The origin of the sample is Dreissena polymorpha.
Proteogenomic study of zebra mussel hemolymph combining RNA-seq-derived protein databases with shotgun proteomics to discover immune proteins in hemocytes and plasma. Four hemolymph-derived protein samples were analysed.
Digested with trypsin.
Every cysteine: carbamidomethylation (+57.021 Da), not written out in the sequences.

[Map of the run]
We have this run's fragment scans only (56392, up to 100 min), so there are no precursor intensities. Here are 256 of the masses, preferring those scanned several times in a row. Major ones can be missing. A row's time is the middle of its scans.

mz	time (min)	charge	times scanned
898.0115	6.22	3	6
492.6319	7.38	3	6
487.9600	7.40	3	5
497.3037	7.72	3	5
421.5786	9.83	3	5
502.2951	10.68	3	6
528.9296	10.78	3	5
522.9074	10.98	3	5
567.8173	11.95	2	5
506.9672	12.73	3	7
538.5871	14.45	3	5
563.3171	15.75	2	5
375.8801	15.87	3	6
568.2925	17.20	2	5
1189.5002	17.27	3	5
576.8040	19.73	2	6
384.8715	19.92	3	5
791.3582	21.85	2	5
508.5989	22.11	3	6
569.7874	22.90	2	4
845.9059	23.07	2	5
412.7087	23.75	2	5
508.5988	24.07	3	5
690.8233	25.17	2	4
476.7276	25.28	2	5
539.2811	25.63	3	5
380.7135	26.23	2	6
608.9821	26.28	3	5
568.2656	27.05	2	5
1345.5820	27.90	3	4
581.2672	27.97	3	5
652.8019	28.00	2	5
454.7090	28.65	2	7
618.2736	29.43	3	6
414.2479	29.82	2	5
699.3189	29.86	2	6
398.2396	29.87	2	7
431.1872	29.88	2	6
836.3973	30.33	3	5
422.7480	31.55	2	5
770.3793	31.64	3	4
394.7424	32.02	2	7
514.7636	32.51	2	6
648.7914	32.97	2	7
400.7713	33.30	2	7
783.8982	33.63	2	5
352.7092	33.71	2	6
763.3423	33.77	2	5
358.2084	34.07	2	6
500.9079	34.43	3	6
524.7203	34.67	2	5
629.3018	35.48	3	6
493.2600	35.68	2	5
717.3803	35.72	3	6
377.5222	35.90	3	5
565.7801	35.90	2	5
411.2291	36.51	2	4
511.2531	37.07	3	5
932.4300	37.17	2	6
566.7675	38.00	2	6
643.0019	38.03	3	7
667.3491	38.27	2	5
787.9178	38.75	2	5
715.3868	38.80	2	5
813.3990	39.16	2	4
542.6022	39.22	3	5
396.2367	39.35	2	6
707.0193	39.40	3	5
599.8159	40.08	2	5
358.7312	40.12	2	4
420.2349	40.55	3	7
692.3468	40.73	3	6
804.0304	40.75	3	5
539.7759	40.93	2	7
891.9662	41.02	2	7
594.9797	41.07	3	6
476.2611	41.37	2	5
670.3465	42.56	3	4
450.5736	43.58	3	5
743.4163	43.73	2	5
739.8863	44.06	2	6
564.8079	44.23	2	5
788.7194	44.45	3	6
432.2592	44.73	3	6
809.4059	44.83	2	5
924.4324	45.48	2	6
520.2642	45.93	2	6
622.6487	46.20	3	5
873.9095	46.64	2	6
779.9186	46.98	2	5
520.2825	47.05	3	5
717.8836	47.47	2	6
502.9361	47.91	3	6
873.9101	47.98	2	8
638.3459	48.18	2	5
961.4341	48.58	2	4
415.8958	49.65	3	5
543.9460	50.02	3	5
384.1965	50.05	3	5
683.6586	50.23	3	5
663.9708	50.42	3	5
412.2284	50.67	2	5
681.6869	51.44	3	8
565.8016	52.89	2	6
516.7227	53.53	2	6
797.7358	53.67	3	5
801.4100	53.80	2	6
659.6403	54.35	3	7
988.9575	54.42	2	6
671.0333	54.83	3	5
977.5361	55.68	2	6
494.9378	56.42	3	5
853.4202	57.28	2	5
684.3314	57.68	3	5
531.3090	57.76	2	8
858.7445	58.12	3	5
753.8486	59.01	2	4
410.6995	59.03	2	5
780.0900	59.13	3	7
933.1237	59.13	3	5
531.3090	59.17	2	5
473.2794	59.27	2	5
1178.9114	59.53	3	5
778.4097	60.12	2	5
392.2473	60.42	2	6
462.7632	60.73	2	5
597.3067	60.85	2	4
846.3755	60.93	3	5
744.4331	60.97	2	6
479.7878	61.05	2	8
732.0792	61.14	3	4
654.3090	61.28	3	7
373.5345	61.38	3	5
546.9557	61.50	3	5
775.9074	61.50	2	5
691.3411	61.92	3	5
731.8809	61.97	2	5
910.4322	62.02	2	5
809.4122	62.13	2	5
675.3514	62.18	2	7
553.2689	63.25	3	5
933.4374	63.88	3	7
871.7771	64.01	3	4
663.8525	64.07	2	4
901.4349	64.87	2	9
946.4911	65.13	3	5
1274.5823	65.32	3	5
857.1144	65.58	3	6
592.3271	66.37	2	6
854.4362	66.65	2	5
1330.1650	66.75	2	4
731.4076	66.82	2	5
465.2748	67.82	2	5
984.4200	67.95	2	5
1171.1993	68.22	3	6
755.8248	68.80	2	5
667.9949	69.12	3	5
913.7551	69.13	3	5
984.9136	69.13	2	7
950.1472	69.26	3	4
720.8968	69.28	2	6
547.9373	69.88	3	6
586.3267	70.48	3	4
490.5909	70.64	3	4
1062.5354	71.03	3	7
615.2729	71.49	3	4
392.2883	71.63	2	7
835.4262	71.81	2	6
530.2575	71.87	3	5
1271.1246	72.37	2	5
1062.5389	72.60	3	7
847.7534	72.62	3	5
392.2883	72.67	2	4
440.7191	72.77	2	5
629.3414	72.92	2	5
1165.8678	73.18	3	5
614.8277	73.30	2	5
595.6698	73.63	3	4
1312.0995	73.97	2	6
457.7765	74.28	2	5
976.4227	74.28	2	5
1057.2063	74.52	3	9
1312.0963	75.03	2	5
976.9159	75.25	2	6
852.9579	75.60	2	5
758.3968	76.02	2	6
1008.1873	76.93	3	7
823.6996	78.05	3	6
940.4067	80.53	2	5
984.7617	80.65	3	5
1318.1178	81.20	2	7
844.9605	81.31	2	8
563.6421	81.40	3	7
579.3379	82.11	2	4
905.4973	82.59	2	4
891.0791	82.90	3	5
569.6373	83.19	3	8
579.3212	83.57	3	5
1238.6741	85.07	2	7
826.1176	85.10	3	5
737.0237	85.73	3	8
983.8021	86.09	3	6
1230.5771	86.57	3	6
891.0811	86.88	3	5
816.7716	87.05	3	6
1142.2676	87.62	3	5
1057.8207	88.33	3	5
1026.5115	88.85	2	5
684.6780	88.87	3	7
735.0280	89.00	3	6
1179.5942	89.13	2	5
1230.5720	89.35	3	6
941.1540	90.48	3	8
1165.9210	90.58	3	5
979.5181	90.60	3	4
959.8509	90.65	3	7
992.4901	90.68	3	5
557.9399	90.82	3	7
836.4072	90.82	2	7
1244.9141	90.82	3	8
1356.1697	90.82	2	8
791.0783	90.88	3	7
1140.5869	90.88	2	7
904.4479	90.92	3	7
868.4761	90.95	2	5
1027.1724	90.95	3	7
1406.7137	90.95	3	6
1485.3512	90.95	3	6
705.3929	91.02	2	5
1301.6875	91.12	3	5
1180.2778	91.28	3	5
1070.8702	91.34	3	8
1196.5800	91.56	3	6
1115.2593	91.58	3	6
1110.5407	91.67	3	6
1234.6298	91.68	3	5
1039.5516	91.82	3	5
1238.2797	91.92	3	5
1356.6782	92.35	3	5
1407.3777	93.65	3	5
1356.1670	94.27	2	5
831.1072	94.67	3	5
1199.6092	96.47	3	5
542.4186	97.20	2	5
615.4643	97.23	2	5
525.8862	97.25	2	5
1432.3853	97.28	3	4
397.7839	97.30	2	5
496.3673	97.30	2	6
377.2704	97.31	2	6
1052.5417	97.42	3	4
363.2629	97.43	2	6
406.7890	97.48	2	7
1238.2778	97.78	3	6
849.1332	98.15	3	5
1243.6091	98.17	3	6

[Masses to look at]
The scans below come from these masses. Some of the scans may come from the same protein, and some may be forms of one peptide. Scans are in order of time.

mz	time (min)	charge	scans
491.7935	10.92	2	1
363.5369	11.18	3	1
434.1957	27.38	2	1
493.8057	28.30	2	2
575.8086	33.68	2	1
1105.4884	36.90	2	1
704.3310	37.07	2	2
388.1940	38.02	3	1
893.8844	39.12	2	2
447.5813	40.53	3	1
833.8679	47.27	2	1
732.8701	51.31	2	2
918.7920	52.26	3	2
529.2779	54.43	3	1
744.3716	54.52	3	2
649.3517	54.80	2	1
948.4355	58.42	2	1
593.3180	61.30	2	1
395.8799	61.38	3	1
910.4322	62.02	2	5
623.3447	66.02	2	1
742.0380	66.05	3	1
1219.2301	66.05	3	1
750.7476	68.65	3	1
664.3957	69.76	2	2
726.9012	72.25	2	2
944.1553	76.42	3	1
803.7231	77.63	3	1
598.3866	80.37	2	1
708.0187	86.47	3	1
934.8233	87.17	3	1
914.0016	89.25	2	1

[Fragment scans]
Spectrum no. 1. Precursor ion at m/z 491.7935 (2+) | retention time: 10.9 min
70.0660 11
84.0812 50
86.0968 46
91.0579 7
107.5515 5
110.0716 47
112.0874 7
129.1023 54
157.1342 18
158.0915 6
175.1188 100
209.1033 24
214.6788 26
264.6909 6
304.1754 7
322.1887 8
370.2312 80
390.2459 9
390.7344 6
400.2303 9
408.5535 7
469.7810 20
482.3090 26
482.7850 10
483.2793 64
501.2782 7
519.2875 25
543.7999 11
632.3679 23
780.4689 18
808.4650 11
Interpreted peaks:
- immonium P, 70.0660
- immonium K-NH3, 84.0812
- immonium L/I, 86.0968
- immonium R-NH3, 112.0874
- y(1)-NH3, 158.0915
- y(1), 175.1188
- y(6)++, 370.2312
- b(3), 400.2303
- y(4), 482.3090
- precursor-H2O++, 482.7850
- precursor-NH3++, 483.2793
- b(4), 501.2782
- a(7), 780.4689
- b(7), 808.4650
Interpretation: KDRTPPIR (confidence 90%)
Source protein: 40S ribosomal protein S26 (DPMN_188718, A0A9D4IAB1)
Probable co-eluting peptide: AIHAM(+15.99)GDKIESKR [z=3] - b(3) 322.1887, y(3) 390.2459, y(4) 519.2875, y(5) 632.3679

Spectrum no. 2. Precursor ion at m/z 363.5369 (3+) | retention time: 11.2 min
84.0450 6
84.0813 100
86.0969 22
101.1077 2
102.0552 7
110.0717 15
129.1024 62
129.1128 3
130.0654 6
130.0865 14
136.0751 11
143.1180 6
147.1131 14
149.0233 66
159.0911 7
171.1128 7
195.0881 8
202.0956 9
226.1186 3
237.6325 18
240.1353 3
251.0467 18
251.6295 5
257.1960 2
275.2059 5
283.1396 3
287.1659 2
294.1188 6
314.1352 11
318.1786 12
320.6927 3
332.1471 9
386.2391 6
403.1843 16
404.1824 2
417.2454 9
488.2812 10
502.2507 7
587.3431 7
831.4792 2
Interpreted peaks:
- immonium K-NH3, 84.0813
- immonium K, 101.1077
- immonium H, 110.0717
- y(1)-H2O, 129.1024
- y(1)-NH3, 130.0865
- y(1), 147.1131
- b(2), 195.0881
- b(4)++, 202.0956
- b(5)++, 251.6295
- b(3)-H2O, 314.1352
- y(3), 318.1786
- b(3), 332.1471
- b(4), 403.1843
- y(4), 417.2454
- y(5), 488.2812
- b(5), 502.2507
Interpretation: HGHAVVAVGNK (confidence 99%)
Source protein: Rab9 effector protein with kelch motifs (DPMN_146777, A0A9D4F6J6)

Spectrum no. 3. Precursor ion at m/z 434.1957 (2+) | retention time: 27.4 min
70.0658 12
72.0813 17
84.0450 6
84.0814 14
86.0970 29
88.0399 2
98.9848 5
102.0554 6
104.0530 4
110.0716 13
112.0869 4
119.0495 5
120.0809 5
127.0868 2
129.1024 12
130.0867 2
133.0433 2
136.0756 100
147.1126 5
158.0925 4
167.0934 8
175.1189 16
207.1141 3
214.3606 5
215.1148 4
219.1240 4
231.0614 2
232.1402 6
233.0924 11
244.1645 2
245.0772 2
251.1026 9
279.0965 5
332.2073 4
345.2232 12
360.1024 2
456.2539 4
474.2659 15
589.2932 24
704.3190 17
Interpreted peaks:
- immonium E-H2O, 84.0450
- immonium L/I, 86.0970
- immonium D, 88.0399
- immonium E, 102.0554
- immonium R-NH3, 112.0869
- immonium Y, 136.0756
- y(1)-NH3, 158.0925
- y(1), 175.1189
- y(2)-NH3, 215.1148
- int(DD), 231.0614
- y(2), 232.1402
- int(DE), 245.0772
- a(2), 251.1026
- b(2), 279.0965
- y(3), 345.2232
- int(DDE), 360.1024
- y(4)-H2O, 456.2539
- y(4), 474.2659
- y(5), 589.2932
- y(6), 704.3190
Interpretation: YDDELGR (confidence 99%)
Source protein: NADH dehydrogenase [ubiquinone] iron-sulfur protein 3, mitochondrial (DPMN_178284, A0A9D4EEQ9)

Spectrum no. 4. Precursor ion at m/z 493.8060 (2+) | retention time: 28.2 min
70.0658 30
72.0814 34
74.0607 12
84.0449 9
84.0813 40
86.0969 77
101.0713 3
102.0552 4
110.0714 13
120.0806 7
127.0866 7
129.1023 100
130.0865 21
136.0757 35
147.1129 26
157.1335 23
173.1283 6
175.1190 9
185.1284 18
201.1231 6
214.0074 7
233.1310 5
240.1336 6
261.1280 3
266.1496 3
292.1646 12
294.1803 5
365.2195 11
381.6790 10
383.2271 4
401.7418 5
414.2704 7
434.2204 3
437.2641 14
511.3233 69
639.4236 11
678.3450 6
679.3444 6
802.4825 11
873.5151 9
Interpreted peaks:
- immonium P, 70.0658
- immonium V, 72.0814
- immonium K-NH3, 84.0813
- immonium L/I, 86.0969
- y(1)-H2O, 129.1023
- y(1)-NH3, 130.0865
- immonium Y, 136.0757
- y(1), 147.1129
- a(2), 157.1335
- b(2), 185.1284
- int(PPA), 266.1496
- int(YK), 292.1646
- int(PPAV), 365.2195
- y(7)++, 401.7418
- y(4), 414.2704
- y(8)++, 437.2641
- y(5), 511.3233
- y(6), 639.4236
- y(7), 802.4825
- y(8), 873.5151
Interpretation: IAYKPPAVK (confidence 99%)
Source protein: Uncharacterized protein (DPMN_025020, A0A9D4LSH6)

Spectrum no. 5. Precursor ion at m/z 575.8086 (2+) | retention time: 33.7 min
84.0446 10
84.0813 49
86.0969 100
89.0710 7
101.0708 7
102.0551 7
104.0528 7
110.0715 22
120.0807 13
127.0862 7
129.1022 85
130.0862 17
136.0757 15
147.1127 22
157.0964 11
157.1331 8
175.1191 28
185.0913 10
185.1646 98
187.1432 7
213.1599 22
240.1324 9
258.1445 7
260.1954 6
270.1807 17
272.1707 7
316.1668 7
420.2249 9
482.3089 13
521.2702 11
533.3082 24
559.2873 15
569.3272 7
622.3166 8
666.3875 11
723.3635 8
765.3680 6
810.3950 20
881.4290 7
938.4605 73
Interpreted peaks:
- immonium K-NH3, 84.0813
- immonium L/I, 86.0969
- y(1)-H2O, 129.1022
- y(1)-NH3, 130.0862
- y(1), 147.1127
- int(VG), 157.0964
- a(2), 185.1646
- b(2), 213.1599
- y(2), 260.1954
- b(3), 270.1807
- y(3), 420.2249
- y(4), 521.2702
- y(5), 622.3166
- y(6), 723.3635
- y(7), 810.3950
- y(8), 881.4290
- y(9), 938.4605
Interpretation: LVGASTTTCLK (confidence 99%)
Source protein: Sushi, von Willebrand factor type A, EGF and pentraxin domain-containing protein 1 (DPMN_082738, A0A9D3Y9T2)

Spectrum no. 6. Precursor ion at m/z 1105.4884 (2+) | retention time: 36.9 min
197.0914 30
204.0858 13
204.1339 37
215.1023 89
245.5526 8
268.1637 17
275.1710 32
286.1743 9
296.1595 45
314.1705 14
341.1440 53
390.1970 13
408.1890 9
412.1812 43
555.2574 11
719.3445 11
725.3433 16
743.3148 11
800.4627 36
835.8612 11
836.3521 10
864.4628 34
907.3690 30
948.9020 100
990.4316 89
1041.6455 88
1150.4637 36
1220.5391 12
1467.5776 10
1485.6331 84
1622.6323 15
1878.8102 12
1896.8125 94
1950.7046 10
Interpreted peaks:
- b(2)-H2O, 197.0914
- y(2), 204.1339
- b(2), 215.1023
- y(3), 275.1710
- a(3), 286.1743
- b(3)-H2O, 296.1595
- b(3), 314.1705
- int(PEN), 341.1440
- y(4), 390.1970
- int(PENA), 412.1812
- b(7), 725.3433
- y(14)++, 743.3148
- y(16)++, 835.8612
- y(8), 836.3521
- y(18)++, 948.9020
- y(10), 990.4316
- y(11), 1150.4637
- b(11), 1220.5391
- y(14), 1485.6331
- y(18)-H2O, 1878.8102
- y(18), 1896.8125
Interpretation: (+42.01)-ATVPENAPTHCPGTESEDAGK (confidence 99%)
Source protein: Uncharacterized protein (DPMN_034402, A0A9D4M6T8)

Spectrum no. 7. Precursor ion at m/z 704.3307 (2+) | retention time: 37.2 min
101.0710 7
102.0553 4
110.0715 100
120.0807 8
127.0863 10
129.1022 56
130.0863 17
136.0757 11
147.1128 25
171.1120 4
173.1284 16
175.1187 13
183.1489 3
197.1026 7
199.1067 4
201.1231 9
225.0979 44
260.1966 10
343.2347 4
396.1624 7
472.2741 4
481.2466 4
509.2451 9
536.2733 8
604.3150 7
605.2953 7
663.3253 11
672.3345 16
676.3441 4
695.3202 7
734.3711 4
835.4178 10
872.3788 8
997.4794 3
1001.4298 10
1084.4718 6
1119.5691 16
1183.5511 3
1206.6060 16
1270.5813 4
Interpreted peaks:
- immonium E, 102.0553
- immonium H, 110.0715
- immonium F, 120.0807
- y(1)-H2O, 129.1022
- y(1)-NH3, 130.0863
- y(1), 147.1128
- a(2), 197.1026
- b(2), 225.0979
- y(2), 260.1966
- y(3)-CH4SO, 343.2347
- b(4), 396.1624
- y(4)-CH4SO, 472.2741
- a(5), 481.2466
- b(5), 509.2451
- y(4), 536.2733
- precursor-CH4SO++, 672.3345
- precursor-H2O++, 695.3202
- y(6)-CH4SO, 734.3711
- y(7)-CH4SO, 835.4178
- b(8), 872.3788
- b(9), 1001.4298
- b(10)-CH4SO, 1084.4718
- y(10)-CH4SO, 1119.5691
- y(10), 1183.5511
- y(11), 1270.5813
Interpretation: HSGNITFDEM(+15.99)IK (confidence 99%)
Source protein: Large ribosomal subunit protein uL11 (DPMN_014329, A0A9D4N733)

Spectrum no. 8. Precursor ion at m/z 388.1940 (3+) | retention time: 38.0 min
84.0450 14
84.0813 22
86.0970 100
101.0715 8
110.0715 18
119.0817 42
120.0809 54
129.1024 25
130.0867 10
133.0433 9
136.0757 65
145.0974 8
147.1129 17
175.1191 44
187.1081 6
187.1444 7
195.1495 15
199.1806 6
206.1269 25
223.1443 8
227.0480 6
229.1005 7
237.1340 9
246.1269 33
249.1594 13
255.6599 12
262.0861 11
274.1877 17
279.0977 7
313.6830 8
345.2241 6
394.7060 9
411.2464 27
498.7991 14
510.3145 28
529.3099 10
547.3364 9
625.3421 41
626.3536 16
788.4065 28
Interpreted peaks:
- immonium L/I, 86.0970
- immonium H, 110.0715
- immonium C(cam), 133.0433
- immonium Y, 136.0757
- y(1), 175.1191
- y(3)++, 206.1269
- int(VH), 237.1340
- y(4)++, 255.6599
- b(2), 262.0861
- y(2), 274.1877
- int(YD), 279.0977
- y(6)++, 394.7060
- y(3), 411.2464
- y(4), 510.3145
- y(5), 625.3421
- y(6), 788.4065
Interpretation: TCLYDVHVR (confidence 99%)
Source protein: Aminomethyltransferase (DPMN_118323, A0A9D4JLT0)

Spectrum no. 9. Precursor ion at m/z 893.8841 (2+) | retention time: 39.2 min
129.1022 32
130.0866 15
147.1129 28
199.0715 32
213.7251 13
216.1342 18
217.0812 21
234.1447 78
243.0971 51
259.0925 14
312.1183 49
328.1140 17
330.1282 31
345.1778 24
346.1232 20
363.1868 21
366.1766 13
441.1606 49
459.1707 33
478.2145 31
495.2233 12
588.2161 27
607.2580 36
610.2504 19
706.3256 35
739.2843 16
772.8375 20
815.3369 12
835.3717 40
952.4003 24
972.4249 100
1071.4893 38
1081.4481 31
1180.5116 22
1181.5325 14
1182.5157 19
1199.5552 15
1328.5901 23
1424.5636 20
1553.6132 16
Interpreted peaks:
- y(1)-H2O, 129.1022
- y(1)-NH3, 130.0866
- y(1), 147.1129
- int(ES-H2O), 199.0715
- y(2)-H2O, 216.1342
- int(ES), 217.0812
- y(2), 234.1447
- b(2), 243.0971
- int(EE), 259.0925
- b(3)-H2O, 312.1183
- int(ESE-H2O), 328.1140
- b(3), 330.1282
- y(3)-H2O, 345.1778
- int(ESE), 346.1232
- y(3), 363.1868
- int(VHE), 366.1766
- b(4)-H2O, 441.1606
- b(4), 459.1707
- y(4), 478.2145
- b(5), 588.2161
- y(5), 607.2580
- y(6), 706.3256
- y(13)++, 772.8375
- b(7), 815.3369
- y(7), 835.3717
- b(8), 952.4003
- y(8), 972.4249
- y(9), 1071.4893
- b(9), 1081.4481
- b(10), 1180.5116
- y(10)-H2O, 1181.5325
- y(10)-NH3, 1182.5157
- y(10), 1199.5552
- y(11), 1328.5901
- b(12), 1424.5636
- b(13), 1553.6132
Interpretation: (+42.01)-AESEEQVHEVEDESK (confidence 99%)
Source protein: Uncharacterized protein (DPMN_025020, A0A9D4LSH6)

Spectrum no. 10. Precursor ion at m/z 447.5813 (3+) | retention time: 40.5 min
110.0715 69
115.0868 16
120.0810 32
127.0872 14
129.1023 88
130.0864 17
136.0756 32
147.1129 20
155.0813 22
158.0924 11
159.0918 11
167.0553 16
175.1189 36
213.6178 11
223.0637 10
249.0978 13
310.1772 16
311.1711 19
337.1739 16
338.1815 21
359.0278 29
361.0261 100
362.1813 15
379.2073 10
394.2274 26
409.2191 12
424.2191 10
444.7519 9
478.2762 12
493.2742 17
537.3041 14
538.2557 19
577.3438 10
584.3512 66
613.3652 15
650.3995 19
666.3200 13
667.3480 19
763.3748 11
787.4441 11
Interpreted peaks:
- immonium H, 110.0715
- y(1)-H2O, 129.1023
- y(1)-NH3, 130.0864
- immonium Y, 136.0756
- y(1), 147.1129
- y(2), 310.1772
- b(7)-H2O++, 337.1739
- b(4)-H2O, 338.1815
- y(6)++, 394.2274
- y(3), 424.2191
- y(7)++, 444.7519
- int(HLIN), 478.2762
- y(8)++, 493.2742
- y(4), 537.3041
- y(6), 787.4441
Interpretation: QAGVPTHLINYK (confidence 99%)
Source protein: Alpha/beta hydrolase fold-3 domain-containing protein (DPMN_006844, A0A9D4RXU5)

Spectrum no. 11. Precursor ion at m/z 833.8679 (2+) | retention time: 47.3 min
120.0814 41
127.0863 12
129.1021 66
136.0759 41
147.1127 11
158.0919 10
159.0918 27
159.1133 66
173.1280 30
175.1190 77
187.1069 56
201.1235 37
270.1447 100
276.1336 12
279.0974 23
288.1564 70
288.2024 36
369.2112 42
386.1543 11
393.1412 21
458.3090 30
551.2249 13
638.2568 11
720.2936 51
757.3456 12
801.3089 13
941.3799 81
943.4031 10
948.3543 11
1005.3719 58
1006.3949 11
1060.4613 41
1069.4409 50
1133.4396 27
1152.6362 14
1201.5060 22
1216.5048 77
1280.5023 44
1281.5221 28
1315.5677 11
Interpreted peaks:
- immonium F, 120.0814
- immonium Y, 136.0759
- y(1)-NH3, 158.0919
- a(2), 159.1133
- int(VT-CO), 173.1280
- y(1), 175.1190
- b(2), 187.1069
- int(VT), 201.1235
- b(3)-H2O, 270.1447
- int(FQ), 276.1336
- b(3), 288.1564
- b(4)-H2O, 369.2112
- y(4), 551.2249
- y(5), 638.2568
- y(6), 801.3089
- y(8)-CH4SO, 941.3799
- y(7), 948.3543
- y(8), 1005.3719
- y(9)-CH4SO, 1069.4409
- y(9), 1133.4396
- y(10)-CH4SO, 1216.5048
- y(10), 1280.5023
- y(11)-CH4SO, 1315.5677
Interpretation: SVTVFQGM(+15.99)YSCTDR (confidence 75%) / another sequence or form (confidence 25%)

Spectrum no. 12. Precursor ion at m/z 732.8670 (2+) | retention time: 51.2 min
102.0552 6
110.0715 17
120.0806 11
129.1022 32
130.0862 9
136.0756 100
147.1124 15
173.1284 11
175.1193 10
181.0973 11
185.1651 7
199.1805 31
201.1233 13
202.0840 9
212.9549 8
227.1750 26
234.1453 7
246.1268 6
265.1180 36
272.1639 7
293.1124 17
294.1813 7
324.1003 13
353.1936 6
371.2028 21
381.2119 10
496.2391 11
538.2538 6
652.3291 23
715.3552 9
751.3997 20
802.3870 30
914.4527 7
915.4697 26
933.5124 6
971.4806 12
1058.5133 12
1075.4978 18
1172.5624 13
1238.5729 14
Interpreted peaks:
- immonium H, 110.0715
- y(1)-H2O, 129.1022
- y(1)-NH3, 130.0862
- immonium Y, 136.0756
- y(1), 147.1124
- int(IS-CO), 173.1284
- a(2), 199.1805
- int(IS), 201.1233
- b(2), 227.1750
- y(2), 234.1453
- int(YC), 324.1003
- y(3)-H2O, 353.1936
- y(3), 371.2028
- y(9)++, 538.2538
- y(6), 715.3552
- y(7), 802.3870
- y(8), 915.4697
- y(9), 1075.4978
- y(10), 1238.5729
Interpretation: LLYCISCAIHSK (confidence 90%)
Source protein: 40S ribosomal protein S26 (DPMN_188718, A0A9D4IAB1)

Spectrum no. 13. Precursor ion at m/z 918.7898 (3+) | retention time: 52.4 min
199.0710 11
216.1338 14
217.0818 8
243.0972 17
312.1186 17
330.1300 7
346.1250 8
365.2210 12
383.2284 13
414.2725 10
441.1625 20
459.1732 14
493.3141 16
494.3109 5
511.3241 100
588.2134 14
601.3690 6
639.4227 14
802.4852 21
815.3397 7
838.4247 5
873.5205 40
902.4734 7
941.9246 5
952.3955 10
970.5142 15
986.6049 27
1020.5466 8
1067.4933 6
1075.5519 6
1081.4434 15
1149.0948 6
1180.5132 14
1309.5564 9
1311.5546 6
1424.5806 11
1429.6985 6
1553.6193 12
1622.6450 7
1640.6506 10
Against scan 9, this peptide measures about 967.59 Da heavier. Shared peaks include that scan's b(4), b(5), b(7), b(8), b(9), b(10), b(12) and b(13).
Interpreted peaks:
- int(ES-H2O), 199.0710
- int(SK), 216.1338
- int(ES), 217.0818
- b(2), 243.0972
- b(3)-H2O, 312.1186
- b(3), 330.1300
- int(ESE), 346.1250
- int(PPAV), 365.2210
- y(4), 414.2725
- b(4)-H2O, 441.1625
- b(4), 459.1732
- y(5), 511.3241
- b(5), 588.2134
- y(11)++, 601.3690
- y(6), 639.4227
- y(7), 802.4852
- b(7), 815.3397
- y(8), 873.5205
- b(8), 952.3955
- y(17)++, 970.5142
- y(9), 986.6049
- y(19)-NH3++, 1075.5519
- b(9), 1081.4434
- b(10), 1180.5132
- b(11), 1309.5564
- b(12), 1424.5806
- b(13), 1553.6193
- b(14)-H2O, 1622.6450
- b(14), 1640.6506
Interpretation: (+42.01)-AESEEQVHEVEDESKIAYKPPAVK (confidence 99%)
Source protein: Uncharacterized protein (DPMN_025020, A0A9D4LSH6)

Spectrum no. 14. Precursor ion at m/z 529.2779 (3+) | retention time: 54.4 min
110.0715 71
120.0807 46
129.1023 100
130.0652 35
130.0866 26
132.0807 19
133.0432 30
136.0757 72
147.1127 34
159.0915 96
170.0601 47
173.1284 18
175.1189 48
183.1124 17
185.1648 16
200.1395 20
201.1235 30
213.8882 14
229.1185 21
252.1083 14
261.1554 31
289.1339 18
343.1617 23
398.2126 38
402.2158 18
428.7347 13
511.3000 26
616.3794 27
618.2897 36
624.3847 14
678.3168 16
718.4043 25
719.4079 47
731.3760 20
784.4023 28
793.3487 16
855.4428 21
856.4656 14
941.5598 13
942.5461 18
Interpreted peaks:
- immonium H, 110.0715
- y(1)-H2O, 129.1023
- y(1)-NH3, 130.0866
- a(1), 133.0432
- y(1), 147.1127
- y(2), 261.1554
- b(2), 289.1339
- y(3), 398.2126
- b(3), 402.2158
- y(4), 511.3000
- b(5), 618.2897
- y(5), 624.3847
- b(6), 731.3760
- y(6), 784.4023
- y(7), 855.4428
Interpretation: CKITDIACLLHNK (confidence 99%)
Source protein: Peptidase A1 domain-containing protein (DPMN_011432, A0A9D4S1U7)

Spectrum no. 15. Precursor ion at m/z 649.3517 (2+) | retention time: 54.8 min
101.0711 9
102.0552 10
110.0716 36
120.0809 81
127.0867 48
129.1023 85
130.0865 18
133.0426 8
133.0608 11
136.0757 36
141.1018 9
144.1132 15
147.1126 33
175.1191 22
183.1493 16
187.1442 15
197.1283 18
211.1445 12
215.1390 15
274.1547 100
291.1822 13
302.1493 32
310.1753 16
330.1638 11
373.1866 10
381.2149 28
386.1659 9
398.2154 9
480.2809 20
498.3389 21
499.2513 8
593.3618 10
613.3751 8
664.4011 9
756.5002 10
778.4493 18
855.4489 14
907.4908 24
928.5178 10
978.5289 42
Against scan 14, the neutral mass is about 288.12 Da lighter. Shared peaks include scan 14's y(1), y(3) and y(7). Shifted by that mass: that scan's b(5) to 330.1638 (b(3) here).
Interpreted peaks:
- immonium H, 110.0716
- y(1)-H2O, 129.1023
- y(1)-NH3, 130.0865
- immonium C(cam), 133.0426
- y(1), 147.1126
- a(2), 187.1442
- b(2)-H2O, 197.1283
- b(2), 215.1390
- b(3), 330.1638
- y(3), 398.2154
- y(7), 855.4489
Interpretation: ITDIACLLHNK (confidence 99%)
Source protein: Peptidase A1 domain-containing protein (DPMN_011432, A0A9D4S1U7)

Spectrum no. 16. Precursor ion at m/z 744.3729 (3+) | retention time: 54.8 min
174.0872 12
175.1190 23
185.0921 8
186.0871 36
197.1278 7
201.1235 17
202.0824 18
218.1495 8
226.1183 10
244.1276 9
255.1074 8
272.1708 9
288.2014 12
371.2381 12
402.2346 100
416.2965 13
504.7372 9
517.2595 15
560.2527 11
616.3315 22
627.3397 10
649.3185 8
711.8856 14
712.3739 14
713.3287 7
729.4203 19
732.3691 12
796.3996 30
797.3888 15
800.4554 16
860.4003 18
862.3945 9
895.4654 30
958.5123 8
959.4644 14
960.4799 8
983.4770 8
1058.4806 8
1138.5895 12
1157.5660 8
Interpreted peaks:
- a(2), 174.0872
- int(PS), 185.0921
- y(2)-NH3, 201.1235
- b(2), 202.0824
- y(2), 218.1495
- y(4), 402.2346
- y(5), 517.2595
- y(6), 616.3315
- y(7)-NH3, 712.3739
- y(7), 729.4203
- b(7)-H2O, 797.3888
- y(8), 800.4554
- y(10), 958.5123
- b(9)-H2O, 983.4770
- b(10), 1058.4806
- b(11), 1157.5660
Interpretation: NSSLLYHGEGVN(+0.98)GTALVDPSAK via the M+1 peak (confidence 90%)
Source protein: mannose-1-phosphate guanylyltransferase (DPMN_005104, A0A9D4MRI8)

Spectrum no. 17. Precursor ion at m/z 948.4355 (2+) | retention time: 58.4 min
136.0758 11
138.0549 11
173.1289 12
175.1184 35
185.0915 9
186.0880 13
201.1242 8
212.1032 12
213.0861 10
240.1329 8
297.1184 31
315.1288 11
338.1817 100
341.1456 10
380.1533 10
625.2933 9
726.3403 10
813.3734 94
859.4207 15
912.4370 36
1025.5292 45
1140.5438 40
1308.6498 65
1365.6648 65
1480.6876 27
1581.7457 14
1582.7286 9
Interpreted peaks:
- immonium Y, 136.0758
- y(1), 175.1184
- int(GQ), 186.0880
- b(3)-H2O, 297.1184
- b(3), 315.1288
- y(2), 338.1817
- int(DGPA), 341.1456
- y(5), 625.2933
- y(6), 726.3403
- y(7), 813.3734
- y(8), 912.4370
- y(9), 1025.5292
- y(10), 1140.5438
- y(12), 1308.6498
- y(13), 1365.6648
- y(14), 1480.6876
- y(15), 1581.7457
Interpretation: EGQTDGPADLVSTTADYR (confidence 99%)
Source protein: Protein Red (DPMN_107181, A0A9D4QKN5)

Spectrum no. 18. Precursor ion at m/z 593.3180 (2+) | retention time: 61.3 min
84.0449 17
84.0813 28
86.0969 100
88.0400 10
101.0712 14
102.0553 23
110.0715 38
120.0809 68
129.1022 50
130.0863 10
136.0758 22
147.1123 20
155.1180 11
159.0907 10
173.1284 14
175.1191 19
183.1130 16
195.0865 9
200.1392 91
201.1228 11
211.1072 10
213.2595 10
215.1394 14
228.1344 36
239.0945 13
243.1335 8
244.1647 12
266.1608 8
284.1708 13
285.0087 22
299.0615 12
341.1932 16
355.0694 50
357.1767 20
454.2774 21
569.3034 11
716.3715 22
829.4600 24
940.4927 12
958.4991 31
Interpreted peaks:
- immonium E-H2O, 84.0449
- immonium K-NH3, 84.0813
- immonium L/I, 86.0969
- immonium D, 88.0400
- immonium E, 102.0553
- immonium H, 110.0715
- immonium F, 120.0809
- y(1)-H2O, 129.1022
- y(1)-NH3, 130.0863
- y(1), 147.1123
- int(GH), 195.0865
- a(2), 200.1392
- b(2)-NH3, 211.1072
- int(LE-CO), 215.1394
- b(2), 228.1344
- int(LE), 243.1335
- y(2)-H2O, 266.1608
- y(2), 284.1708
- y(3), 341.1932
- b(3), 357.1767
- y(4), 454.2774
- y(5), 569.3034
- y(6), 716.3715
- y(7), 829.4600
- y(8)-H2O, 940.4927
- y(8), 958.4991
Interpretation: NLELFDIGHK (confidence 99%)
Source protein: Sushi, von Willebrand factor type A, EGF and pentraxin domain-containing protein 1 (DPMN_082738, A0A9D3Y9T2)

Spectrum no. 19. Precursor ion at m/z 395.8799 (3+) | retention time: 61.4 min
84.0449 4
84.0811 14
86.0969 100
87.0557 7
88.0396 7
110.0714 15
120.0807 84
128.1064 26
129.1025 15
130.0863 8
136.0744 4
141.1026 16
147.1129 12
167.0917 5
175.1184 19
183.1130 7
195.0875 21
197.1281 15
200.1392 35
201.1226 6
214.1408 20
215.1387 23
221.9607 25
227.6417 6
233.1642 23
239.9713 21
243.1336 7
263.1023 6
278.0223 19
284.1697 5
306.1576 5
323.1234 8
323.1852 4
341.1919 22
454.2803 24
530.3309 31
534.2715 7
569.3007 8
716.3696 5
Same neutral mass as scan 18, at another charge and at about the same time. Recurring here: that scan's y(1), y(2), y(3), y(4), y(5) and y(6).
Interpreted peaks:
- immonium E-H2O, 84.0449
- immonium K-NH3, 84.0811
- immonium L/I, 86.0969
- a(1), 87.0557
- immonium D, 88.0396
- immonium H, 110.0714
- immonium F, 120.0807
- y(1)-H2O, 129.1025
- y(1)-NH3, 130.0863
- y(1), 147.1129
- int(GH-CO), 167.0917
- int(GH), 195.0875
- a(2), 200.1392
- int(LE-CO), 215.1387
- y(4)++, 227.6417
- int(LE), 243.1336
- int(FD), 263.1023
- y(2), 284.1697
- y(3), 341.1919
- y(4), 454.2803
- y(5), 569.3007
- y(6), 716.3696
Interpretation: NLELFDIGHK (confidence 99%)
Source protein: Sushi, von Willebrand factor type A, EGF and pentraxin domain-containing protein 1 (DPMN_082738, A0A9D3Y9T2)

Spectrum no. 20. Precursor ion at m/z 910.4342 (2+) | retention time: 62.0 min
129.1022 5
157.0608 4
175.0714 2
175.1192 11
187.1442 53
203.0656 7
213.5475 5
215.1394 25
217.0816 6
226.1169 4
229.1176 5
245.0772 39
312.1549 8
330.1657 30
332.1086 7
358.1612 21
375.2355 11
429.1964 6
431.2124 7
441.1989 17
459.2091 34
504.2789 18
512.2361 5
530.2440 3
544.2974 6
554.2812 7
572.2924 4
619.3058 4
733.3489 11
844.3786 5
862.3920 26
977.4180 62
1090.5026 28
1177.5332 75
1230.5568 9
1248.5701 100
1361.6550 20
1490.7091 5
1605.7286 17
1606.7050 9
Interpreted peaks:
- y(1), 175.1192
- a(2), 187.1442
- b(2), 215.1394
- int(ES), 217.0816
- int(ID), 229.1176
- int(DE), 245.0772
- b(3)-H2O, 312.1549
- b(3), 330.1657
- int(DES), 332.1086
- int(IDE), 358.1612
- y(3), 375.2355
- int(DEIA), 429.1964
- a(4), 431.2124
- b(4)-H2O, 441.1989
- b(4), 459.2091
- y(4), 504.2789
- a(5), 544.2974
- b(5)-H2O, 554.2812
- b(5), 572.2924
- y(5), 619.3058
- y(6), 733.3489
- y(7)-H2O, 844.3786
- y(7), 862.3920
- y(8), 977.4180
- y(9), 1090.5026
- y(10), 1177.5332
- y(11)-H2O, 1230.5568
- y(11), 1248.5701
- y(12), 1361.6550
- y(13), 1490.7091
- y(14), 1605.7286
Interpretation: TIDEIASIDENDESLR (confidence 99%)
Source protein: Uncharacterized protein (DPMN_025020, A0A9D4LSH6)

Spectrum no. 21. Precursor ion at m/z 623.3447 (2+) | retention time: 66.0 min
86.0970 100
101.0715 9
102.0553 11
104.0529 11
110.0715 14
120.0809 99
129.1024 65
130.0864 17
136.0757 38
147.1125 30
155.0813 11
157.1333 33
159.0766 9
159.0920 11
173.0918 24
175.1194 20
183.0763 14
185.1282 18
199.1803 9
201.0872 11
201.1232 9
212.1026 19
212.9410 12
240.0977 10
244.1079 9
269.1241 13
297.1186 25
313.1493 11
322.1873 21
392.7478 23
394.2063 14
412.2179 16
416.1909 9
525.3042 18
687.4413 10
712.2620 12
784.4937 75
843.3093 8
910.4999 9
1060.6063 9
Interpreted peaks:
- immonium L/I, 86.0970
- a(1), 102.0553
- immonium F, 120.0809
- y(1)-H2O, 129.1024
- y(1)-NH3, 130.0864
- y(1), 147.1125
- int(PG), 155.0813
- int(AS), 159.0766
- a(2), 173.0918
- b(2)-H2O, 183.0763
- b(2), 201.0872
- b(3)-H2O, 240.0977
- b(4)-H2O, 297.1186
- int(PGAS), 313.1493
- y(8)++, 392.7478
- int(PGASV), 412.2179
- int(PGASVI), 525.3042
- y(7), 687.4413
- y(8), 784.4937
Interpretation: EAGGFPGASVILK (confidence 90%)
Source protein: Aminomethyltransferase (DPMN_118323, A0A9D4JLT0)

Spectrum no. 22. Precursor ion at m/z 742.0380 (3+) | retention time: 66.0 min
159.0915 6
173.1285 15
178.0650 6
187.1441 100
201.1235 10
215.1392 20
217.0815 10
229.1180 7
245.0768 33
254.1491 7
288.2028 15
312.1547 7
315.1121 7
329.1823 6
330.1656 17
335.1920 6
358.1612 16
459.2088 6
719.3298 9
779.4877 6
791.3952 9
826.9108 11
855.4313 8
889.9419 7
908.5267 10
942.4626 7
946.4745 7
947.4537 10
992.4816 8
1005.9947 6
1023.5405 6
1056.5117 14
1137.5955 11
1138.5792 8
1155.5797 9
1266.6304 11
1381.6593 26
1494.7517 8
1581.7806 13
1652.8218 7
Relative to scan 20, the neutral mass is about 404.24 Da heavier. Shared peaks include that scan's b(2), b(3) and b(4). Moved by the same mass: scan 20's y(3) to 779.4877 (y(6) here), y(4) to 908.5267 (y(7) here), y(5) to 1023.5405 (y(8) here), y(6) to 1137.5955 (y(9) here), y(7) to 1266.6304 (y(10) here).
Interpreted peaks:
- int(SI-CO), 173.1285
- a(2), 187.1441
- int(SI), 201.1235
- b(2), 215.1392
- int(ES), 217.0815
- int(ID), 229.1180
- int(DE), 245.0768
- b(3)-H2O, 312.1547
- b(3), 330.1656
- int(IDE), 358.1612
- b(4), 459.2088
- y(6), 779.4877
- y(13)++, 791.3952
- y(14)++, 826.9108
- y(7), 908.5267
- y(8), 1023.5405
- y(9), 1137.5955
- y(10), 1266.6304
- y(11), 1381.6593
- y(12), 1494.7517
- y(13), 1581.7806
- y(14), 1652.8218
Interpretation: TIDEIASIDENDESLRLYK (confidence 99%)
Source protein: Uncharacterized protein (DPMN_025020, A0A9D4LSH6)

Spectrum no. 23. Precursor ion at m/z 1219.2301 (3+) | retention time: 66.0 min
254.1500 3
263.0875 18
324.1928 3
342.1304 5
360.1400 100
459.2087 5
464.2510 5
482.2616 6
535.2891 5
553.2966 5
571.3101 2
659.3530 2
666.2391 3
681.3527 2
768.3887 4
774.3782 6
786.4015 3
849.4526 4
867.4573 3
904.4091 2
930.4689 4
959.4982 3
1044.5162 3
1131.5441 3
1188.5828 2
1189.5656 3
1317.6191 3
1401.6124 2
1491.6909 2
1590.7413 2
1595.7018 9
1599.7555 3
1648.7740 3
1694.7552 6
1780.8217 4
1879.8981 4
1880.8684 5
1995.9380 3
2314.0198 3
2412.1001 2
Interpreted peaks:
- y(2), 263.0875
- b(3)-H2O, 324.1928
- y(3)-H2O, 342.1304
- y(3), 360.1400
- y(4), 459.2087
- b(5)-H2O, 482.2616
- b(6)-H2O, 553.2966
- b(6), 571.3101
- int(PPHDVI), 659.3530
- b(7)-H2O, 681.3527
- b(8)-H2O, 768.3887
- b(8), 786.4015
- b(9)-H2O, 867.4573
- b(23)++, 1188.5828
- b(31)-NH3++, 1590.7413
- b(32)++, 1648.7740
Interpretation: EVLGTAQSVGCTVDGKPPHDVIDGVNSGEYDVPDE (confidence 60%) / another sequence or form (confidence 40%)
Source protein: Large ribosomal subunit protein uL11 (DPMN_014329, A0A9D4N733), if the peptide is right

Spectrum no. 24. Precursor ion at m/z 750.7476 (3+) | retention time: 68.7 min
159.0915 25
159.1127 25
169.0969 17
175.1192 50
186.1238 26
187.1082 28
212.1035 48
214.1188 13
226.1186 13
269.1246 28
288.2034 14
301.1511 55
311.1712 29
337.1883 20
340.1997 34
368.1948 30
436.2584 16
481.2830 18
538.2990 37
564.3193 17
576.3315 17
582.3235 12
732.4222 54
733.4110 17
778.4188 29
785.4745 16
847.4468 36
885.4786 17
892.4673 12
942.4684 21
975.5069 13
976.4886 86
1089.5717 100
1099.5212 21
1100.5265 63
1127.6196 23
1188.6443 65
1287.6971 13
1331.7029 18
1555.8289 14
Interpreted peaks:
- y(1), 175.1192
- int(NV-CO), 186.1238
- int(PN), 212.1035
- int(NV), 214.1188
- int(GPN), 269.1246
- int(PNV), 311.1712
- int(GPNV), 368.1948
- b(5), 481.2830
- b(6)-H2O, 564.3193
- y(4), 576.3315
- b(6), 582.3235
- y(6), 732.4222
- y(14)++, 778.4188
- y(7), 847.4468
- y(16)++, 885.4786
- y(8), 976.4886
- y(9), 1089.5717
- y(10), 1188.6443
- y(11), 1287.6971
- y(14), 1555.8289
Interpretation: IGPNVTIGPNVVIEDGVCIKR (confidence 99%)
Source protein: mannose-1-phosphate guanylyltransferase (DPMN_005104, A0A9D4MRI8)

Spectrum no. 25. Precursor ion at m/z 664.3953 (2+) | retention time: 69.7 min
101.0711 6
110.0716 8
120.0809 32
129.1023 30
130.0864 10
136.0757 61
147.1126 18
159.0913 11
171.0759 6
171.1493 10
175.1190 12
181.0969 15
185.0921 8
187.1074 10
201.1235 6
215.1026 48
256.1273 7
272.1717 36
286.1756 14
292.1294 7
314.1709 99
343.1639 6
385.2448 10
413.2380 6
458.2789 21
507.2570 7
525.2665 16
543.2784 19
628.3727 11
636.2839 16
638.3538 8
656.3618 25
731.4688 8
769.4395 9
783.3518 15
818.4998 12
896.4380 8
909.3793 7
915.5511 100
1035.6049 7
Interpreted peaks:
- y(1)-H2O, 129.1023
- y(1)-NH3, 130.0864
- y(1), 147.1126
- int(PS), 185.0921
- a(2), 187.1074
- int(SL), 201.1235
- b(2), 215.1026
- int(PSA), 256.1273
- a(3), 286.1756
- b(3), 314.1709
- int(PSAS), 343.1639
- a(4), 385.2448
- b(4), 413.2380
- y(9)++, 458.2789
- int(PSASSL), 543.2784
- y(7), 731.4688
- y(8), 818.4998
- y(9), 915.5511
Interpretation: VDVVPSASSLIIK (confidence 99%)
Source protein: Large ribosomal subunit protein uL11 (DPMN_014329, A0A9D4N733)

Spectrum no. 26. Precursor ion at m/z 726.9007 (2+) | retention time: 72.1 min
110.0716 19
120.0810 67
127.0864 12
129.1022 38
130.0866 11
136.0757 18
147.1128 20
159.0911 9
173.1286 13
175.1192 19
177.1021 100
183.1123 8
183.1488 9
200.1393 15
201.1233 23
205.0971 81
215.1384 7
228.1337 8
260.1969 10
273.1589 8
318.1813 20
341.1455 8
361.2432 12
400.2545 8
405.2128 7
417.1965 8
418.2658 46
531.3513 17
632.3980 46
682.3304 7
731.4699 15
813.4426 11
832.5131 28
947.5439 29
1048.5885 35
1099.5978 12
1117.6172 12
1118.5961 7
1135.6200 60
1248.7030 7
Interpreted peaks:
- immonium F, 120.0810
- y(1)-H2O, 129.1022
- y(1)-NH3, 130.0866
- y(1), 147.1128
- int(LS-CO), 173.1286
- a(2), 177.1021
- int(LS-H2O), 183.1123
- int(LS), 201.1233
- b(2), 205.0971
- int(TI), 215.1384
- y(2), 260.1969
- b(3), 318.1813
- y(3), 361.2432
- y(4)-H2O, 400.2545
- b(4), 405.2128
- int(LSTD), 417.1965
- y(4), 418.2658
- y(5), 531.3513
- y(6), 632.3980
- y(7), 731.4699
- y(8), 832.5131
- y(9), 947.5439
- y(10), 1048.5885
- y(11)-H2O, 1117.6172
- y(11)-NH3, 1118.5961
- y(11), 1135.6200
- y(12), 1248.7030
Interpretation: GFLSTDTVTIGTLK (confidence 99%)
Source protein: Peptidase A1 domain-containing protein (DPMN_011432, A0A9D4S1U7)

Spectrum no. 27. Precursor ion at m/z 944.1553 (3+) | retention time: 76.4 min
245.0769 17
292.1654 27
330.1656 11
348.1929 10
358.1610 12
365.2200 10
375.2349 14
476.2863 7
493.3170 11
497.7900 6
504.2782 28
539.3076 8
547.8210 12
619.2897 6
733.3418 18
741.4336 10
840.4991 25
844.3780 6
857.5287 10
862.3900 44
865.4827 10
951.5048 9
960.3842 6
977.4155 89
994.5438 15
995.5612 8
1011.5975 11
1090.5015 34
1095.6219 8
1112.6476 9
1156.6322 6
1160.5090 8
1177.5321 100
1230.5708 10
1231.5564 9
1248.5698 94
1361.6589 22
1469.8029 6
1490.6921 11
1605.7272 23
Compared with scan 20, this peptide measures about 1010.59 Da heavier. Recurring here: that scan's y(7), y(8), y(9), y(10), y(11), y(12), y(13) and y(14). Moved by the same mass: scan 20's b(4) to 1469.8029 (b(13) here).
Interpreted peaks:
- int(DE), 245.0769
- int(YK), 292.1654
- int(TID), 330.1656
- b(3), 348.1929
- int(IDE), 358.1610
- int(PPAV), 365.2200
- y(3), 375.2349
- b(4), 476.2863
- b(9)-NH3++, 497.7900
- y(4), 504.2782
- b(10)-H2O++, 547.8210
- y(6), 733.3418
- b(7), 741.4336
- b(8), 840.4991
- y(7)-H2O, 844.3780
- y(7), 862.3900
- y(8)-NH3, 960.3842
- y(8), 977.4155
- b(9), 1011.5975
- y(9), 1090.5015
- b(10)-NH3, 1095.6219
- b(10), 1112.6476
- y(10)-NH3, 1160.5090
- y(10), 1177.5321
- y(11)-H2O, 1230.5708
- y(11), 1248.5698
- y(12), 1361.6589
- b(13), 1469.8029
- y(13), 1490.6921
- y(14), 1605.7272
Interpretation: IAYKPPAVK(+43.01)TIDEIASIDENDESLR (confidence 90%)
Source protein: Uncharacterized protein (DPMN_025020, A0A9D4LSH6)

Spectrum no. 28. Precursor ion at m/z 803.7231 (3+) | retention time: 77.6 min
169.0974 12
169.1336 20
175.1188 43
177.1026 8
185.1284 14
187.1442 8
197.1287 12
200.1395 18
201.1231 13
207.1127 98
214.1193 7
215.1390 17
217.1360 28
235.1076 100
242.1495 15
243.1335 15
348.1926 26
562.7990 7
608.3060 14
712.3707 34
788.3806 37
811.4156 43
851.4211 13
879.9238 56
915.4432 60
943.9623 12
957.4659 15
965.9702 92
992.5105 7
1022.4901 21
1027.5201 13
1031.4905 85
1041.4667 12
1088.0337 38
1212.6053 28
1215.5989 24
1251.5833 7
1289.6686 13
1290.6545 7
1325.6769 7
Interpreted peaks:
- y(1), 175.1188
- a(2), 207.1127
- b(2), 235.1076
- b(3), 348.1926
- y(12)++, 712.3707
- y(7), 811.4156
- y(14)++, 851.4211
- y(15)++, 879.9238
- y(16)++, 915.4432
- y(17)-NH3++, 957.4659
- y(17)++, 965.9702
- y(18)-H2O++, 1022.4901
- y(18)++, 1031.4905
- y(9), 1041.4667
- y(19)++, 1088.0337
- b(11), 1212.6053
Interpretation: AYIMTAGYDIIRDDGIMYATR (confidence 99%)
Source protein: Alpha/beta hydrolase fold-3 domain-containing protein (DPMN_006844, A0A9D4RXU5)

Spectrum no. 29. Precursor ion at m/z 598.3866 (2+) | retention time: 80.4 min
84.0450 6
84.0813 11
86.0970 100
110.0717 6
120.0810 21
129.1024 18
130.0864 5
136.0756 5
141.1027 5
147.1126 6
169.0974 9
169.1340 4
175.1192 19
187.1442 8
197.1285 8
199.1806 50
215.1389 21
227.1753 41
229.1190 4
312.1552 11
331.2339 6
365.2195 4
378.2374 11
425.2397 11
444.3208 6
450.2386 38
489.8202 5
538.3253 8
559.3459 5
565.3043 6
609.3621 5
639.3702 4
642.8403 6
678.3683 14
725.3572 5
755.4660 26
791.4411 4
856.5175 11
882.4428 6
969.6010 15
Interpreted peaks:
- immonium K-NH3, 84.0813
- immonium L/I, 86.0970
- y(1)-H2O, 129.1024
- y(1)-NH3, 130.0864
- y(1), 147.1126
- int(PV-CO), 169.1340
- int(LT-CO), 187.1442
- int(PV), 197.1285
- a(2), 199.1806
- int(LT), 215.1389
- b(2), 227.1753
- int(DL), 229.1190
- int(PVD), 312.1552
- y(3), 331.2339
- y(7)++, 378.2374
- int(PVDL), 425.2397
- y(4), 444.3208
- int(PVDLL), 538.3253
- y(5), 559.3459
- int(PVDLLA), 609.3621
- y(7), 755.4660
- y(8), 856.5175
- y(9), 969.6010
Interpretation: ILLTPVDLLAK (confidence 99%)
Source protein: NADPH:adrenodoxin oxidoreductase, mitochondrial (DPMN_025023, A0A9D4RBG0)

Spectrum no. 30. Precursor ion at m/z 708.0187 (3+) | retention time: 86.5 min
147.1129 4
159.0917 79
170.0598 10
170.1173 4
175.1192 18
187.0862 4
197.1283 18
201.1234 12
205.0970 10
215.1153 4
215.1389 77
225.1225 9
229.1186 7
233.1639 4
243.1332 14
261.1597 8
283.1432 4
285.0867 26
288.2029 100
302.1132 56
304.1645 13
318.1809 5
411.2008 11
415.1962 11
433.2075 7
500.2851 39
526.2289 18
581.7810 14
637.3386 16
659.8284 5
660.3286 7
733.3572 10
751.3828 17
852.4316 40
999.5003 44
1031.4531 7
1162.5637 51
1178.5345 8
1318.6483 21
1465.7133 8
Interpreted peaks:
- immonium W, 159.0917
- y(1), 175.1192
- int(DL-CO), 201.1234
- int(FG), 205.0970
- a(2), 215.1389
- b(2)-H2O, 225.1225
- int(DL), 229.1186
- int(LF-CO), 233.1639
- b(2), 243.1332
- int(LF), 261.1597
- y(2), 288.2029
- int(WD), 302.1132
- int(FGV), 304.1645
- int(LFG), 318.1809
- b(3)-H2O, 411.2008
- int(IWD), 415.1962
- int(DLFG), 433.2075
- y(4), 500.2851
- b(4)-H2O, 526.2289
- y(9)++, 581.7810
- y(5), 637.3386
- y(11)++, 659.8284
- y(11)++ 13C, 660.3286
- y(12)++, 733.3572
- y(6), 751.3828
- y(7), 852.4316
- y(8), 999.5003
- y(9), 1162.5637
- y(11), 1318.6483
- y(12), 1465.7133
Interpretation: EIWDLFGVYFTNHPDLR (confidence 99%)
Source protein: NADH dehydrogenase [ubiquinone] iron-sulfur protein 3, mitochondrial (DPMN_178284, A0A9D4EEQ9)

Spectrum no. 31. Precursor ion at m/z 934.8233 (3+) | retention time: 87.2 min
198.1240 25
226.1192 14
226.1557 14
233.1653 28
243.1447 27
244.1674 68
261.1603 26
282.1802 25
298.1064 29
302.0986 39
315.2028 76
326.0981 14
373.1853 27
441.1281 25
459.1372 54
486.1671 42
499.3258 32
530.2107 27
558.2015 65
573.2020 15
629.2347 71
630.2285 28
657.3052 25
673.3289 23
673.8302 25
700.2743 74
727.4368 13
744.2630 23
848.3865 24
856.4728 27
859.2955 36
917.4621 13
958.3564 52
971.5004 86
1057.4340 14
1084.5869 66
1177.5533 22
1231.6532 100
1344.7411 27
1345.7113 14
Interpreted peaks:
- b(2)-NH3, 226.1192
- y(2)-H2O, 226.1557
- int(IF-CO), 233.1653
- b(2), 243.1447
- y(2), 244.1674
- int(IF), 261.1603
- int(PAI), 282.1802
- y(3), 315.2028
- b(3)-NH3, 373.1853
- y(5), 499.3258
- b(12)++, 673.3289
- b(12)++ 13C, 673.8302
- y(7), 727.4368
- b(7), 848.3865
- y(8), 856.4728
- y(9), 971.5004
- y(10), 1084.5869
- b(10), 1177.5533
- y(11), 1231.6532
- y(12), 1344.7411
Interpretation: K(+43.01)AFEEAEKNSPAIIFIDELDAIAPK (confidence 55%) / (+43.01)-KAFEEAEKNSPAIIFIDELDAIAPK (confidence 30%)
Source protein: ATPase AAA-type core domain-containing protein (DPMN_084468, A0A9D4BJE8)

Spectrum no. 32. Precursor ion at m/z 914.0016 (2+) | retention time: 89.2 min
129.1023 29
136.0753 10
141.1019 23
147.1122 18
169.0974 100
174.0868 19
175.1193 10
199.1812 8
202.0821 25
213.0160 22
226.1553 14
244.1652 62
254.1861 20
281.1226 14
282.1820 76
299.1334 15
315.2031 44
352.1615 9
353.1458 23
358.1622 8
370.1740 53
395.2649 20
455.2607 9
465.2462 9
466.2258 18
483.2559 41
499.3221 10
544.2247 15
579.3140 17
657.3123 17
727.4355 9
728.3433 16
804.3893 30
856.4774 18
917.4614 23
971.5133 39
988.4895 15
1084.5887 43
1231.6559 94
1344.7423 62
Interpreted peaks:
- y(1)-H2O, 129.1023
- int(PA-CO), 141.1019
- y(1), 147.1122
- int(PA), 169.0974
- a(2), 174.0868
- b(2), 202.0821
- y(2)-H2O, 226.1553
- y(2), 244.1652
- b(3)-H2O, 281.1226
- int(PAI), 282.1820
- b(3), 299.1334
- y(3), 315.2031
- b(4)-H2O, 352.1615
- b(4)-NH3, 353.1458
- int(IDE), 358.1622
- b(4), 370.1740
- int(PAII), 395.2649
- a(5), 455.2607
- b(5)-H2O, 465.2462
- b(5)-NH3, 466.2258
- b(5), 483.2559
- y(5), 499.3221
- b(6)-NH3, 579.3140
- y(7), 727.4355
- b(9), 971.5133
- y(10), 1084.5887
- y(11), 1231.6559
- y(12), 1344.7423
Interpretation: NSPAIIFIDELDAIAPK (confidence 99%)
Source protein: ATPase AAA-type core domain-containing protein (DPMN_084468, A0A9D4BJE8)

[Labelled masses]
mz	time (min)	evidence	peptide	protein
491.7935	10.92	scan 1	KDRTPPIR	40S ribosomal protein S26 (A0A9D4IAB1)
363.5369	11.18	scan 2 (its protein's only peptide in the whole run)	HGHAVVAVGNK	Rab9 effector protein with kelch motifs (A0A9D4F6J6) (rests on one peptide)
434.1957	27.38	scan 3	YDDELGR	NADH dehydrogenase [ubiquinone] iron-sulfur protein 3, mitochondrial (A0A9D4EEQ9)
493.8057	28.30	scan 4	IAYKPPAVK	Uncharacterized protein (A0A9D4LSH6)
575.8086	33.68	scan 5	LVGASTTTCLK	Sushi, von Willebrand factor type A, EGF and pentraxin domain-containing protein 1 (A0A9D3Y9T2)
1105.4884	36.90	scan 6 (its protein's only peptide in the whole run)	(+42.01)-ATVPENAPTHCPGTESEDAGK	Uncharacterized protein (A0A9D4M6T8) (rests on one peptide)
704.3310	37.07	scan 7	HSGNITFDEM(+15.99)IK	Large ribosomal subunit protein uL11 (A0A9D4N733)
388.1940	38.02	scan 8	TCLYDVHVR	Aminomethyltransferase (A0A9D4JLT0)
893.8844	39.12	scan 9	(+42.01)-AESEEQVHEVEDESK	Uncharacterized protein (A0A9D4LSH6)
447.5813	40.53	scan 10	QAGVPTHLINYK	Alpha/beta hydrolase fold-3 domain-containing protein (A0A9D4RXU5)
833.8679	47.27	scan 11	SVTVFQGM(+15.99)YSCTDR (uncertain)	-
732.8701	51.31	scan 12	LLYCISCAIHSK	40S ribosomal protein S26 (A0A9D4IAB1)
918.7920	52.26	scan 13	(+42.01)-AESEEQVHEVEDESKIAYKPPAVK	Uncharacterized protein (A0A9D4LSH6)
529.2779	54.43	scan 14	CKITDIACLLHNK	Peptidase A1 domain-containing protein (A0A9D4S1U7)
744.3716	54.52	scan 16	NSSLLYHGEGVN(+0.98)GTALVDPSAK via the M+1 peak	mannose-1-phosphate guanylyltransferase (A0A9D4MRI8)
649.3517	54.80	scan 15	ITDIACLLHNK	Peptidase A1 domain-containing protein (A0A9D4S1U7)
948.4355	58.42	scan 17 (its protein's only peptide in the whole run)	EGQTDGPADLVSTTADYR	Protein Red (A0A9D4QKN5) (rests on one peptide)
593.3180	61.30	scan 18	NLELFDIGHK	Sushi, von Willebrand factor type A, EGF and pentraxin domain-containing protein 1 (A0A9D3Y9T2)
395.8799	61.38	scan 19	NLELFDIGHK	Sushi, von Willebrand factor type A, EGF and pentraxin domain-containing protein 1 (A0A9D3Y9T2)
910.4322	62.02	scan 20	TIDEIASIDENDESLR	Uncharacterized protein (A0A9D4LSH6)
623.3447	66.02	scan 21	EAGGFPGASVILK	Aminomethyltransferase (A0A9D4JLT0)
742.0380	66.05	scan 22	TIDEIASIDENDESLRLYK	Uncharacterized protein (A0A9D4LSH6)
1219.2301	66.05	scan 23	EVLGTAQSVGCTVDGKPPHDVIDGVNSGEYDVPDE (uncertain)	Large ribosomal subunit protein uL11 (A0A9D4N733), if the peptide is right
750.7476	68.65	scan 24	IGPNVTIGPNVVIEDGVCIKR	mannose-1-phosphate guanylyltransferase (A0A9D4MRI8)
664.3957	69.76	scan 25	VDVVPSASSLIIK	Large ribosomal subunit protein uL11 (A0A9D4N733)
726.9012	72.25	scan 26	GFLSTDTVTIGTLK	Peptidase A1 domain-containing protein (A0A9D4S1U7)
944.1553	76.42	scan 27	IAYKPPAVK(+43.01)TIDEIASIDENDESLR	Uncharacterized protein (A0A9D4LSH6)
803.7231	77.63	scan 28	AYIMTAGYDIIRDDGIMYATR	Alpha/beta hydrolase fold-3 domain-containing protein (A0A9D4RXU5)
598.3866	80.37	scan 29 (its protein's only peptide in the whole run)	ILLTPVDLLAK	NADPH:adrenodoxin oxidoreductase, mitochondrial (A0A9D4RBG0) (rests on one peptide)
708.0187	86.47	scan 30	EIWDLFGVYFTNHPDLR	NADH dehydrogenase [ubiquinone] iron-sulfur protein 3, mitochondrial (A0A9D4EEQ9)
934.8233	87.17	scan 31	K(+43.01)AFEEAEKNSPAIIFIDELDAIAPK (site uncertain)	ATPase AAA-type core domain-containing protein (A0A9D4BJE8)
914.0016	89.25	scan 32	NSPAIIFIDELDAIAPK	ATPase AAA-type core domain-containing protein (A0A9D4BJE8)

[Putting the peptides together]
- Scans 1 and 12: 2 peptides of 40S ribosomal protein S26 (DPMN_188718, A0A9D4IAB1). These scans cover residues 71-82 and 93-100 of its 126 residues.
- Scans 3 and 30: 2 peptides of NADH dehydrogenase [ubiquinone] iron-sulfur protein 3, mitochondrial (DPMN_178284, A0A9D4EEQ9). These scans cover residues 171-187 and 214-220 of its 268 residues.
- Scans 4, 9, 13, 20, 22 and 27: 6 peptides of Uncharacterized protein (DPMN_025020, A0A9D4LSH6). These scans cover residues 2-44 of its 60 residues.
- Scans 5, 18 and 19: 2 peptides of Sushi, von Willebrand factor type A, EGF and pentraxin domain-containing protein 1 (DPMN_082738, A0A9D3Y9T2). These scans cover residues 2096-2105 and 2413-2423 of its 3661 residues.
- Scans 7 and 25: 2 peptides of Large ribosomal subunit protein uL11 (DPMN_014329, A0A9D4N733). These scans cover residues 71-83 and 100-111 of its 165 residues. Scan 23 may belong here too.
- Scans 8 and 21: 2 peptides of Aminomethyltransferase (DPMN_118323, A0A9D4JLT0). These scans cover residues 30-38 and 295-307 of its 401 residues.
- Scans 10 and 28: 2 peptides of Alpha/beta hydrolase fold-3 domain-containing protein (DPMN_006844, A0A9D4RXU5). These scans cover residues 254-274 and 277-288 of its 322 residues.
- Scans 14, 15 and 26: 3 peptides of Peptidase A1 domain-containing protein (DPMN_011432, A0A9D4S1U7). These scans cover residues 101-113 and 140-153 of its 418 residues.
- Scans 16 and 24: 2 peptides of mannose-1-phosphate guanylyltransferase (DPMN_005104, A0A9D4MRI8). These scans cover residues 240-261 and 268-288 of its 360 residues.
- Scans 31 and 32: 2 peptides of ATPase AAA-type core domain-containing protein (DPMN_084468, A0A9D4BJE8). These scans cover residues 14-38 of its 67 residues.